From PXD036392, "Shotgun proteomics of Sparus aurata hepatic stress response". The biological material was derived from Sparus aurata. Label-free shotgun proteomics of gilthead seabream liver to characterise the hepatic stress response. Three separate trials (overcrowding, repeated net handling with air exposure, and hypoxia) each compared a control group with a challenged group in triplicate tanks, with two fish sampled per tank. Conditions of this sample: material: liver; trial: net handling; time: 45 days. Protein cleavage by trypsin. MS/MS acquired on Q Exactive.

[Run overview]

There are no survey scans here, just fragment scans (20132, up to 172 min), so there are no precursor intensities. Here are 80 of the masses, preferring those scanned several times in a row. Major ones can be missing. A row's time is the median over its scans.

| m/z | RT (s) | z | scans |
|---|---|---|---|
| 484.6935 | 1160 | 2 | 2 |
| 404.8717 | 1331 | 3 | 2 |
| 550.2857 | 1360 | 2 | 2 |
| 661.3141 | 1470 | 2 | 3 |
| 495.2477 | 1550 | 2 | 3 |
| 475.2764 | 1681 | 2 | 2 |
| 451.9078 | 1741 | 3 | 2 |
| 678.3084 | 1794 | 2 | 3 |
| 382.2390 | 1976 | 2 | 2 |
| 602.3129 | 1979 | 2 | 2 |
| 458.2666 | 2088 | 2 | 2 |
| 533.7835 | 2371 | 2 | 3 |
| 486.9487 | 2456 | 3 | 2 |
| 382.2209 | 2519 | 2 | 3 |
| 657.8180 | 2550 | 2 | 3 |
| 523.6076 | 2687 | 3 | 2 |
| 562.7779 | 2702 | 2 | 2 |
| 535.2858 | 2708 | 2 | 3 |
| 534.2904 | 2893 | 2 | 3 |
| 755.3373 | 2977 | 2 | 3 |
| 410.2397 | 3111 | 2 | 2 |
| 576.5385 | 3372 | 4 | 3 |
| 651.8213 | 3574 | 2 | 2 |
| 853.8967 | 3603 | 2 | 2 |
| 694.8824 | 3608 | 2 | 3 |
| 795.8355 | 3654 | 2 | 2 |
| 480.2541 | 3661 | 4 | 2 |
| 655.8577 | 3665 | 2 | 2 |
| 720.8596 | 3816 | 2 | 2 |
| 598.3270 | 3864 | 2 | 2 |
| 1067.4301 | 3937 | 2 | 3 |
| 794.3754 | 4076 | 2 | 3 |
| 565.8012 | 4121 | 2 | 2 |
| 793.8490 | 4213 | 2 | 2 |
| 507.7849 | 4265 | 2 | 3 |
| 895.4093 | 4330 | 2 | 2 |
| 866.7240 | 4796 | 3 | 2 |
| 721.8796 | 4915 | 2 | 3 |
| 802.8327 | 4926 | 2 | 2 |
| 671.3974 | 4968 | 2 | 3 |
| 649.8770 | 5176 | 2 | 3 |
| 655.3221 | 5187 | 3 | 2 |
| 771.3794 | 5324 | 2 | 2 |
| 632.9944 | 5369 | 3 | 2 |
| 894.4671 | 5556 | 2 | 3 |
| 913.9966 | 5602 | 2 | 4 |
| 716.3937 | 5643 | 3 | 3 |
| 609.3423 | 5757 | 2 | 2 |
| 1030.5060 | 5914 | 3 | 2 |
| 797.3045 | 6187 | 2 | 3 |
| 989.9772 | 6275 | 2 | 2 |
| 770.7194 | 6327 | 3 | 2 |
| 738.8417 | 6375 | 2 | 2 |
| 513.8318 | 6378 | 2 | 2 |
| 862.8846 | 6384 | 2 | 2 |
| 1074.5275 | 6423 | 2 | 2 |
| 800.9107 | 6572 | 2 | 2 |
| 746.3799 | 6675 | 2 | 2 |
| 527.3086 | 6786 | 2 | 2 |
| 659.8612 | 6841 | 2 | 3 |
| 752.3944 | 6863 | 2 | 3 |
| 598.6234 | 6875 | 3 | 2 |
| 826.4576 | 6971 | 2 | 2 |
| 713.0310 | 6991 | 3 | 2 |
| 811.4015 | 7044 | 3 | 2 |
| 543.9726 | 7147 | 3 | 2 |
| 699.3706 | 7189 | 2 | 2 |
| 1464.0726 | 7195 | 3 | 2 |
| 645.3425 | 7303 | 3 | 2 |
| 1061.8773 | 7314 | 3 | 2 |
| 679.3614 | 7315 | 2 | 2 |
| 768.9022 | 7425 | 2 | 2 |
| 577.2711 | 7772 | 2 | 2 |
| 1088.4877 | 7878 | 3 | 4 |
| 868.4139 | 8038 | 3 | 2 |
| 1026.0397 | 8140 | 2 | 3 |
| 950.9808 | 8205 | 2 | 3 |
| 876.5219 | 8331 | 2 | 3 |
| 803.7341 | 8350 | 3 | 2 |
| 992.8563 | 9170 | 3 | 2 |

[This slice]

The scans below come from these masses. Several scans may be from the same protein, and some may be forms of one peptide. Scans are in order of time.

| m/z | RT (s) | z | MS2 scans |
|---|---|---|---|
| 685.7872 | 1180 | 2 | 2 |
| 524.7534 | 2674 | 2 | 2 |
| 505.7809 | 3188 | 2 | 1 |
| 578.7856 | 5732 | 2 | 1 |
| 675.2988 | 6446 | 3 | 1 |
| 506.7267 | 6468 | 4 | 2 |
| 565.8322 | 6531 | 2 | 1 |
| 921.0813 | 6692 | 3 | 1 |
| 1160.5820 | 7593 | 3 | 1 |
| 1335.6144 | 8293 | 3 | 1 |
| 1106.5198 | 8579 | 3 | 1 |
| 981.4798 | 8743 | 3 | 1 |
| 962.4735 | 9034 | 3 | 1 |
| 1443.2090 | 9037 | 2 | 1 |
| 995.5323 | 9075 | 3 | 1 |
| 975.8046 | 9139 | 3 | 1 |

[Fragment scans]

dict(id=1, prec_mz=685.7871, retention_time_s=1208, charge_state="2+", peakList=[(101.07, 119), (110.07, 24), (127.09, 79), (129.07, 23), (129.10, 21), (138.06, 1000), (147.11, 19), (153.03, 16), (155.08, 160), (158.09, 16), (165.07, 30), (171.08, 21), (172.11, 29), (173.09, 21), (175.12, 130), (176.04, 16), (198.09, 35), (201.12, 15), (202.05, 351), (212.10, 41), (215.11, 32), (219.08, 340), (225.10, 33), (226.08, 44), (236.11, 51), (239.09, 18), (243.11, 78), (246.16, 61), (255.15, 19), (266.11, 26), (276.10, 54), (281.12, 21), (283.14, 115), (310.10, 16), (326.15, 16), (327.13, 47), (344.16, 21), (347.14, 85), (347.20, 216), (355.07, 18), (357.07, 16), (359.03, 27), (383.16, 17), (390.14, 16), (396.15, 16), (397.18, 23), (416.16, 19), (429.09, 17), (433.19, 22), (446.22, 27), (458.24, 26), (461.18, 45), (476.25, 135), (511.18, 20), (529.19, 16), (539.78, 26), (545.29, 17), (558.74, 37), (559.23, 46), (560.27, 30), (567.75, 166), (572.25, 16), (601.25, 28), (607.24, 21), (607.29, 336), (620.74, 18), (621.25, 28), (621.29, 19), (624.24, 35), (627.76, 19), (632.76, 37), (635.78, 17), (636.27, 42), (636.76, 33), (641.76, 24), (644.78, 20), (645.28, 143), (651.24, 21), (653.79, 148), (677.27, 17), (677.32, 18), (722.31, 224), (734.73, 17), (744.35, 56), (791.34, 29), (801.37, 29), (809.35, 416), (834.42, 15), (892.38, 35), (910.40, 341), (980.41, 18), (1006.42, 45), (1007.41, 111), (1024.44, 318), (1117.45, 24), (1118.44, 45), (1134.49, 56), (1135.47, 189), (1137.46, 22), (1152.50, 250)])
Candidate sequences:
1. AM[+15.9949]QNTSDMETAR (confidence 99%)
Source protein: Junction plakoglobin a (JUP, A0A671TTF4)
Peak labels:
  809.35 y7+
  910.40 y8+
  219.08 b2+
  607.29 y5+
  1024.44 y9+
  1152.50 y10+
  722.31 y6+
  347.20 y3+
  1135.47 y10-NH3+
  567.75 y10-H2O++
  155.08 b2-CH4SO+
  653.79 p-CH4SO++
  476.25 y4+
  175.12 y1+
  101.07 Q immonium
  283.14 b3-CH4SO+
  1007.41 y9-NH3+
  347.14 b3+
  243.11 internal QN
  246.16 y2+
  1134.49 y10-H2O+
  276.10 internal M[+15.9949]Q
  461.18 b4+
  1006.42 y9-H2O+
  892.38 y8-H2O+
  215.11 internal QN-CO
  791.34 y7-H2O+
  458.24 y4-H2O+
  641.76 y11-NH3++
  397.18 b4-CH4SO+
  433.19 a4+
  173.09 internal TA
  344.16 internal QNT
  677.27 p-NH3++
  390.14 internal M[+15.9949]QN
  158.09 y1-NH3+
  326.15 internal QNT-H2O

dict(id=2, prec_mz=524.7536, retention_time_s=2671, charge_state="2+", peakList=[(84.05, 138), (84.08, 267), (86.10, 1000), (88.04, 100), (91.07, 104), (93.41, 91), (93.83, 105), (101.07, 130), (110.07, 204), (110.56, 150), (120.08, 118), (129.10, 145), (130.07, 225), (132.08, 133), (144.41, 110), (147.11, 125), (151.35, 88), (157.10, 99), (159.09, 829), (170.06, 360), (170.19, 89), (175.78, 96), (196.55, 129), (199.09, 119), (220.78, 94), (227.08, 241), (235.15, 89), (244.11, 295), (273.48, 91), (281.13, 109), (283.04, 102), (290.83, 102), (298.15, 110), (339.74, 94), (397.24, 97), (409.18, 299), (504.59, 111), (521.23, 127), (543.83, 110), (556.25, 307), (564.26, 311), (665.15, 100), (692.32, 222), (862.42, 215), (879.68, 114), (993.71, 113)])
Candidate sequences:
1. WGLQTC[+57.0215]QR (confidence 99%)
Source protein: Homogentisate 1,2-dioxygenase (HGD, A0A671WMF0)
Peak labels:
  86.10 L/I immonium
  159.09 W immonium
  564.26 y4+
  244.11 b2+
  692.32 y5+
  862.42 y7+
  84.05 Q-NH3 immonium
  101.07 Q immonium

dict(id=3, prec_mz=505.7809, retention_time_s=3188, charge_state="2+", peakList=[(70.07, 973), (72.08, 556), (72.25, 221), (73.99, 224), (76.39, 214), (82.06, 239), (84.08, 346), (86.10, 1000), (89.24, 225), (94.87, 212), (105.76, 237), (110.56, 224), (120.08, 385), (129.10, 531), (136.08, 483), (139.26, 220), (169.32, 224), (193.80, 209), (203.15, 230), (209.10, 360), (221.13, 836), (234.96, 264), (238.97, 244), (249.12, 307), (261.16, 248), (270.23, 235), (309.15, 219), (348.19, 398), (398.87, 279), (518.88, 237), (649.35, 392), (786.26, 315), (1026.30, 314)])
Candidate sequences:
1. TFITSISNK (confidence 99%)
Source protein: Dihydropyrimidine dehydrogenase [NADP(+)] (DPYD, A0A671UTQ1)
Peak labels:
  86.10 L/I immonium
  221.13 a2+
  129.10 y1-H2O+
  348.19 y3+
  649.35 y6+
  120.08 F immonium
  84.08 K-NH3 immonium
  249.12 b2+
  261.16 y2+

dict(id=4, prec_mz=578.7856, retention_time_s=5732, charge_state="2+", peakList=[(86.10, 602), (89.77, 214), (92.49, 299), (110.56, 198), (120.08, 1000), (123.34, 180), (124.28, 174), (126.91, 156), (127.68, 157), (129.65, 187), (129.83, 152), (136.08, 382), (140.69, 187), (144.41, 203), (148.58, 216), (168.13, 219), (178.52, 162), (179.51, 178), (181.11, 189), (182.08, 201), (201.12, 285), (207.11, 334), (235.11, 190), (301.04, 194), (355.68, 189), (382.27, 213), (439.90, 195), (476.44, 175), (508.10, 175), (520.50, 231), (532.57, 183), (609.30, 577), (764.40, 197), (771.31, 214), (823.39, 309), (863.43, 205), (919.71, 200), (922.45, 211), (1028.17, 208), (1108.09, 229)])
Candidate sequences:
1. FSVDVFGETR (confidence 90%)
Source protein: Homogentisate 1,2-dioxygenase (HGD, A0A671WMF0)
Peak labels:
  120.08 F immonium
  609.30 y5+
  207.11 a2+
  823.39 y7+
  922.45 y8+
  235.11 b2+

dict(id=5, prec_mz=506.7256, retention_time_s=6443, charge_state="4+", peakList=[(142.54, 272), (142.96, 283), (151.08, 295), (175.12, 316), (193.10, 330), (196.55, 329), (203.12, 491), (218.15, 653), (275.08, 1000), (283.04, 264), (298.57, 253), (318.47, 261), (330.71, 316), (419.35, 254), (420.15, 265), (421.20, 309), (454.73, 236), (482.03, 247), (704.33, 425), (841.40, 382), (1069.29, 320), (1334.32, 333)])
Candidate sequences:
1. NC[+57.0215]MSEFMGLIHGHYEAK (confidence 90%)
Source protein: Homogentisate 1,2-dioxygenase (HGD, A0A671WMF0)
Peak labels:
  275.08 b2+
  218.15 y2+
  704.33 y6+
  841.40 y7+
  421.20 y7++

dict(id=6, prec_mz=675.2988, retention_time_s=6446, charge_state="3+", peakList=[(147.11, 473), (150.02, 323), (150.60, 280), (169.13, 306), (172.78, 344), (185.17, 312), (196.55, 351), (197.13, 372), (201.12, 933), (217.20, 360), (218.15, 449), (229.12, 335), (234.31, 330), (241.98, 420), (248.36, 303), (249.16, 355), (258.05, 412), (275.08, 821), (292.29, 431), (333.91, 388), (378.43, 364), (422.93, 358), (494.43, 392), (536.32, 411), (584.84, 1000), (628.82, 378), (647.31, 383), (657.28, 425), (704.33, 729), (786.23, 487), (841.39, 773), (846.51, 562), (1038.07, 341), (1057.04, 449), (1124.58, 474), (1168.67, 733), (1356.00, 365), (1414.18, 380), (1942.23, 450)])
Same neutral mass as scan 5, at another charge and at about the same time. Recurring here: that scan's b2+, y2+, y6+ and y7+.
Candidate sequences:
1. NC[+57.0215]MSEFMGLIHGHYEAK (confidence 90%)
Source protein: Homogentisate 1,2-dioxygenase (HGD, A0A671WMF0)
Peak labels:
  201.12 y2-NH3+
  275.08 b2+
  841.39 y7+
  704.33 y6+
  1124.58 y10+
  147.11 y1+
  218.15 y2+
  258.05 b2-NH3+
  647.31 y5+

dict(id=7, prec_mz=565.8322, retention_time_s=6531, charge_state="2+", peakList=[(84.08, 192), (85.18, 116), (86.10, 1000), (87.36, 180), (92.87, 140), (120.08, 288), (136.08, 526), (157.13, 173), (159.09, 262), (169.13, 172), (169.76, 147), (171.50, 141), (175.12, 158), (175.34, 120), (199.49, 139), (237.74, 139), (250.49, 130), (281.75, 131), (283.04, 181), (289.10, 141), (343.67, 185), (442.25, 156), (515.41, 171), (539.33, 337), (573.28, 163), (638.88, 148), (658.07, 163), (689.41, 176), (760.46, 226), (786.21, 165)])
Candidate sequences:
1. AIWASLLTQK (confidence 40%)
Source protein: UDP-glucose glycoprotein glucosyltransferase 2 (UGGT2, A0A671VZ49), if the peptide is right
Peak labels:
  86.10 L/I immonium
  159.09 W immonium
  760.46 y7+
  84.08 K-NH3 immonium
  689.41 y6+
  157.13 a2+
  442.25 b4+

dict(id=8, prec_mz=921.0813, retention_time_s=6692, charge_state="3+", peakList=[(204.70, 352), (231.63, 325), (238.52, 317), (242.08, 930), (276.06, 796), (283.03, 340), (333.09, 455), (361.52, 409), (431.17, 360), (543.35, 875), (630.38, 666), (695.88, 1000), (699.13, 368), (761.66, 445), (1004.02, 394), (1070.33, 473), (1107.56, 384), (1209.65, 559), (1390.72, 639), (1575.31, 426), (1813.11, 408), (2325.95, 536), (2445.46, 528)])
Candidate sequences:
1. DC[+57.0215]GFDC[+57.0215]WETSIGGPGVQQHSPLSVK (confidence 90%)
Source protein: Mevalonate kinase (MVK, A0A671Y503)
Peak labels:
  695.88 y14++
  543.35 y5+
  276.06 b2+
  630.38 y6+
  1390.72 y14+
  1070.33 b8+
  333.09 b3+
  1004.02 y19++

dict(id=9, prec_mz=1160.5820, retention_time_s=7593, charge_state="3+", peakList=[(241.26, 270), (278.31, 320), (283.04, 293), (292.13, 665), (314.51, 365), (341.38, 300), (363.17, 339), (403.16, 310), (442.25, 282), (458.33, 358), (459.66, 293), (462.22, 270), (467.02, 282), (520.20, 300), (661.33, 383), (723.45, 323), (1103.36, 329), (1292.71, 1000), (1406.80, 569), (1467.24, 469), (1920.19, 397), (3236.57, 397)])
Candidate sequences:
1. GQYQALSQDPNSLSNLDQDLPNNMIHQVVIK (confidence 60%)
Source protein: UDP-glucose glycoprotein glucosyltransferase 2 (UGGT2, A0A671VZ49), if the peptide is right
Peak labels:
  1292.71 y11+
  661.33 b6+
  458.33 y4+
  363.17 internal YQA
  723.45 y6+

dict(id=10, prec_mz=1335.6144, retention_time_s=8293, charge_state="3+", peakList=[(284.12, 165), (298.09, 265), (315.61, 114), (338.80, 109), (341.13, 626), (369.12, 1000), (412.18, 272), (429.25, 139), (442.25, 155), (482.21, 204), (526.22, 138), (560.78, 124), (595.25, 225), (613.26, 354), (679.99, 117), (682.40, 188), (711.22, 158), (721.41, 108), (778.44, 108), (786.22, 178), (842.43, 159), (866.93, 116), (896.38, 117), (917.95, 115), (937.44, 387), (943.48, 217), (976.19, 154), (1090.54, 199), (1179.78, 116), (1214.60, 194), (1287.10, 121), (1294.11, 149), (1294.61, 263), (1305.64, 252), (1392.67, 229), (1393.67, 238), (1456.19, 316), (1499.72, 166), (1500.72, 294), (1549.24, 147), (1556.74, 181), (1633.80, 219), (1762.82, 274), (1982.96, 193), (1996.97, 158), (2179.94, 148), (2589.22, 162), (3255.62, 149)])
Candidate sequences:
1. C[+39.9949]PGALPEGQNSPQVC[+57.0215]PYGLYAEQLSGSAFTC[+57.0215]PRPANK (confidence 40%)
Source protein: Homogentisate 1,2-dioxygenase (HGD, A0A671WMF0), if the peptide is right
Peak labels:
  369.12 b4+
  341.13 a4+
  613.26 internal PEGQNS
  1456.19 y26++
  412.18 internal PEGQ
  298.09 b3+
  1294.61 y23++ iso1
  1305.64 y12+
  1393.67 y13+ iso1
  1392.67 y13+
  1633.80 y15+
  943.48 y8+
  482.21 b5+
  1090.54 y9+
  682.40 y6+
  1556.74 y28++
  1499.72 y27++
  284.12 internal PEG
  842.43 y7+
  1996.97 y18+
  1294.11 y23++
  429.25 y4+
  526.22 internal PEGQN

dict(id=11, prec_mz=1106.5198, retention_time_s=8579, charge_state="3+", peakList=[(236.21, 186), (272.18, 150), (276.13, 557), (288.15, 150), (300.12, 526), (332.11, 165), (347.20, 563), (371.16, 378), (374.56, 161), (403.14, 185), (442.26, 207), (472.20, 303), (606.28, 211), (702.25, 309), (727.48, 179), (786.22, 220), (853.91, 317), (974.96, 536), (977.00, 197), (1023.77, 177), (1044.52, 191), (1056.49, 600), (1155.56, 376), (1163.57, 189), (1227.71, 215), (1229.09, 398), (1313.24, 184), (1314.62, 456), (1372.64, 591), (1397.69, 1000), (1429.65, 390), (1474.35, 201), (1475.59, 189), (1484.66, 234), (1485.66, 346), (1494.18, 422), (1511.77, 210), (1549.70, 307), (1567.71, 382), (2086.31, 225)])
Candidate sequences:
1. AIFQDDGNFVVYGWRPLWTSETEGSDATR (confidence 90%)
Source protein: Lectin-like (LOC115570441, A0A671XZN5)
Peak labels:
  1056.49 y18++
  347.20 y3+
  974.96 y17++
  1314.62 y23++
  1229.09 y21++
  1429.65 y25++
  1155.56 y20++
  1549.70 y14+
  1484.66 y26-H2O++
  606.28 y6+

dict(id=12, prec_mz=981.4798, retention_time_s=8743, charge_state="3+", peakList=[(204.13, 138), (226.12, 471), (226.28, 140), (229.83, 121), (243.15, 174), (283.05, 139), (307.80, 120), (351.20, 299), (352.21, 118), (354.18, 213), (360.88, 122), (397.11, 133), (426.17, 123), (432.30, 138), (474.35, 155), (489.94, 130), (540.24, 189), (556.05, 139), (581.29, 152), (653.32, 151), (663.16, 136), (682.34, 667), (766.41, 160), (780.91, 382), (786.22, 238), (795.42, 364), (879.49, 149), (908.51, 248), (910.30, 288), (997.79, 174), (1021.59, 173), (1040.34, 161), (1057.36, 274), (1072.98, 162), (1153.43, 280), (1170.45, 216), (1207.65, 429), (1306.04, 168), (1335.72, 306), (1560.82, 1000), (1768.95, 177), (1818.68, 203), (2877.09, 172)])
Candidate sequences:
1. C[+57.0215]FNNSDGDFLIVPQQGEILITTEFGK (confidence 99%)
Source protein: a variant or close relative of Homogentisate 1,2-dioxygenase (HGD, A0A671WMF0)
Peak labels:
  1560.82 y14+
  682.34 y6+
  226.12 internal PQ
  1207.65 y11+
  780.91 y14++
  795.42 y7+
  1335.72 y12+
  351.20 y3+
  910.30 b8+
  1153.43 b10-NH3+
  1057.36 b9+
  908.51 y8+
  1170.45 b10+
  354.18 internal PQQ
  540.24 internal PQQGE
  1021.59 y9+
  1040.34 b9-NH3+
  581.29 y5+
  653.32 internal PQQGEI
  204.13 y2+

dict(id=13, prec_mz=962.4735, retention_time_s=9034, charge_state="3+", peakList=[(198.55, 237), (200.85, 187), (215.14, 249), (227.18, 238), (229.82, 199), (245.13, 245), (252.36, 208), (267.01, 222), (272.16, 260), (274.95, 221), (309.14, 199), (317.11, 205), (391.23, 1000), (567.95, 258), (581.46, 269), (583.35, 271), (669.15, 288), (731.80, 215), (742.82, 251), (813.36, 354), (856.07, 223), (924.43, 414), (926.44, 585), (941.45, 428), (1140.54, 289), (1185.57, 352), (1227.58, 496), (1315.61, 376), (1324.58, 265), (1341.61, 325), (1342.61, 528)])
Candidate sequences:
1. ELLNIDNEPFFVLNSDVIC[+57.0215]DFPFK (confidence 90%)
Source protein: mannose-1-phosphate guanylyltransferase (GMPPB, A0A671XWE4)
Peak labels:
  391.23 y3+
  926.44 y7+
  1342.61 y11+ iso1
  1227.58 y10+
  941.45 b8+
  924.43 b8-NH3+
  1315.61 b11-NH3+
  813.36 y6+
  1185.57 b10+
  1341.61 y11+
  1140.54 y9+
  583.35 b5+
  1324.58 y11-NH3+
  215.14 a2+
  245.13 internal PF
  317.11 internal NSD

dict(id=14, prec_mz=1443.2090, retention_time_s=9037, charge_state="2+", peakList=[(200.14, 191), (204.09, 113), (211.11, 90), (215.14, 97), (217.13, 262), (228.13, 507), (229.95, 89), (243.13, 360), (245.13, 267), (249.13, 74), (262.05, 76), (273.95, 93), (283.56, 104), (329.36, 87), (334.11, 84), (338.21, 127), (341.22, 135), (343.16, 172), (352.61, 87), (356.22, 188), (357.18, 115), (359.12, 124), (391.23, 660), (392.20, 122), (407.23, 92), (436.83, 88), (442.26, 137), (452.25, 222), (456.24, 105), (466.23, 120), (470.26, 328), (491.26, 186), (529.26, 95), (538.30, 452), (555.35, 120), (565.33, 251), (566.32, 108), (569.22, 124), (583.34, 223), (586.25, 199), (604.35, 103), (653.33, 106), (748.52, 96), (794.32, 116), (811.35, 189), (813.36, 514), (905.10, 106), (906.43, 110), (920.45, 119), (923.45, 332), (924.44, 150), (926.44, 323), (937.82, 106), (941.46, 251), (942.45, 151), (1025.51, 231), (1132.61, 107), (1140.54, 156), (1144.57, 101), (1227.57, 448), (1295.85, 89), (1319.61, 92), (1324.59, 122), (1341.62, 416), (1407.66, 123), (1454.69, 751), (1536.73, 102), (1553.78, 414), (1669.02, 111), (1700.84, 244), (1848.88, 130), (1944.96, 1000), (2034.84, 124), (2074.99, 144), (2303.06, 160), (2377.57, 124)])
Same neutral mass as scan 13, in a different charge state and at about the same time. The peaks in common include that scan's b5+, b8+, y3+, y6+, y7+, y9+, y10+ and y11+.
Candidate sequences:
1. ELLNIDNEPFFVLNSDVIC[+57.0215]DFPFK (confidence 99%)
Source protein: mannose-1-phosphate guanylyltransferase (GMPPB, A0A671XWE4)
Peak labels:
  1944.96 y16+
  1454.69 y12+
  391.23 y3+
  813.36 y6+
  228.13 internal LN
  538.30 y4+
  1227.57 y10+
  1341.62 y11+
  1553.78 y13+
  243.13 b2+
  923.45 b8-H2O+
  470.26 b4+
  926.44 y7+
  245.13 internal PF
  217.13 internal PF-CO
  565.33 b5-H2O+
  941.46 b8+
  1700.84 y14+
  1025.51 y8+
  583.34 b5+
  452.25 b4-H2O+
  200.14 internal LN-CO
  356.22 b3+
  491.26 internal PFFV
  343.16 internal NID
  2303.06 y19+
  1140.54 y9+
  341.22 internal LLN
  338.21 b3-H2O+
  359.12 internal DNE
  392.20 internal PFF
  1324.59 y11-NH3+
  555.35 a5+
  566.32 b5-NH3+
  653.33 y5+
  456.24 internal LNID
  604.35 internal PFFVL
  1536.73 y13-NH3+
  215.14 a2+

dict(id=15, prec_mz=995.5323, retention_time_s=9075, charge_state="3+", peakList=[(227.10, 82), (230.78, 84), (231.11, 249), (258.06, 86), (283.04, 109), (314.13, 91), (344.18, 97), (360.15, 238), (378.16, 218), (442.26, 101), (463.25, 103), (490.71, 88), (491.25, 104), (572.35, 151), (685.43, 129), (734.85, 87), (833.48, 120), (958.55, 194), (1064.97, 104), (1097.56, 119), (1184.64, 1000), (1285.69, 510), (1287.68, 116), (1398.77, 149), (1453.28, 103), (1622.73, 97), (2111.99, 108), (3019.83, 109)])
Candidate sequences:
1. FTELPESPLLTLNMITPESWIVQAVR (confidence 90%)
Source protein: UDP-glucose glycoprotein glucosyltransferase 2 (UGGT2, A0A671VZ49)
Peak labels:
  1184.64 y10+
  1285.69 y11+
  231.11 b2-H2O+
  360.15 b3-H2O+
  378.16 b3+
  958.55 y8+
  572.35 y5+
  1398.77 y12+
  685.43 y6+
  491.25 b4+
  463.25 a4+
  442.26 internal LTLN
  344.18 internal TEL
  314.13 internal PES
  227.10 internal PE

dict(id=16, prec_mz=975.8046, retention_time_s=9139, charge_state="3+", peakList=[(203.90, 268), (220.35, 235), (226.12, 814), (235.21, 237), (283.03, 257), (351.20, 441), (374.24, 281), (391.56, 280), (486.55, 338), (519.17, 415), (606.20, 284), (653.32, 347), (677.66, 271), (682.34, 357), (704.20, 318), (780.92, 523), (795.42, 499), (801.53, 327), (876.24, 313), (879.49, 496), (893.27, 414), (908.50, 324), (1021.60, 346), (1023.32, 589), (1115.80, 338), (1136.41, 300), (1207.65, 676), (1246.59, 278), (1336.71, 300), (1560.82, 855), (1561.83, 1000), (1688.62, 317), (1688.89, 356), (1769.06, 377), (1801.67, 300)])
Candidate sequences:
1. C[+57.0215]FN[-17.0265]NSDGDFLIVPQQGEILITTEFGK (confidence 20%)
2. C[+57.0215]FNN[-17.0265]SDGDFLIVPQQGEILITTEFGK (confidence 20%)
The fragments leave the site open.
Source protein: a variant or close relative of Homogentisate 1,2-dioxygenase (HGD, A0A671WMF0), if the peptide is right
Peak labels (top candidate):
  1561.83 y14+ iso1
  1560.82 y14+
  226.12 internal PQ
  1207.65 y11+
  1023.32 b9-NH3+
  780.92 y14++
  795.42 y7+
  351.20 y3+
  519.17 b4+
  893.27 b8+
  682.34 y6+
  653.32 internal PQQGEI
  1021.60 y9+
  908.50 y8+
  704.20 b6-NH3+
  876.24 b8-NH3+
  1136.41 b10-NH3+
  606.20 b5+
  374.24 internal FLI

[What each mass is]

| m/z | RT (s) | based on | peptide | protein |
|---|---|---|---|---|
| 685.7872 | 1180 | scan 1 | AM[+15.9949]QNTSDMETAR | JUP |
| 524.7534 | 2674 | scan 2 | WGLQTC[+57.0215]QR | HGD |
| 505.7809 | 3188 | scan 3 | TFITSISNK | DPYD |
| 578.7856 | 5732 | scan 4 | FSVDVFGETR | HGD |
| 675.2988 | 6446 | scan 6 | NC[+57.0215]MSEFMGLIHGHYEAK | HGD |
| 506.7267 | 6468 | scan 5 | NC[+57.0215]MSEFMGLIHGHYEAK | HGD |
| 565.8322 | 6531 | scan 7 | AIWASLLTQK (only a guess) | UGGT2, if the peptide is right |
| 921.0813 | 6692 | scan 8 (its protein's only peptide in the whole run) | DC[+57.0215]GFDC[+57.0215]WETSIGGPGVQQHSPLSVK | MVK (rests on one peptide) |
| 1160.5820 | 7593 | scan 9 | GQYQALSQDPNSLSNLDQDLPNNMIHQVVIK (uncertain) | UGGT2, if the peptide is right |
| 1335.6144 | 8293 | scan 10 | C[+39.9949]PGALPEGQNSPQVC[+57.0215]PYGLYAEQLSGSAFTC[+57.0215]PRPANK (only a guess) | HGD, if the peptide is right |
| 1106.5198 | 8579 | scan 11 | AIFQDDGNFVVYGWRPLWTSETEGSDATR | Lectin-like (A0A671XZN5) |
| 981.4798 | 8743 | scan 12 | C[+57.0215]FNNSDGDFLIVPQQGEILITTEFGK | a variant or close relative of HGD |
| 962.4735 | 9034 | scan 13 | ELLNIDNEPFFVLNSDVIC[+57.0215]DFPFK | GMPPB |
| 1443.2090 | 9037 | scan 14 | ELLNIDNEPFFVLNSDVIC[+57.0215]DFPFK | GMPPB |
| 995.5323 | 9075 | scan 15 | FTELPESPLLTLNMITPESWIVQAVR | UGGT2 |
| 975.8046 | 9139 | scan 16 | C[+57.0215]FN[-17.0265]NSDGDFLIVPQQGEILITTEFGK (only a guess) | a variant or close relative of HGD, if the peptide is right |

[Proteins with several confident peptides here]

- Scans 2, 4, 5, 6 and 12: 4 peptides of Homogentisate 1,2-dioxygenase (HGD, A0A671WMF0) or of its close relatives. Scans 10 and 16 may belong here too.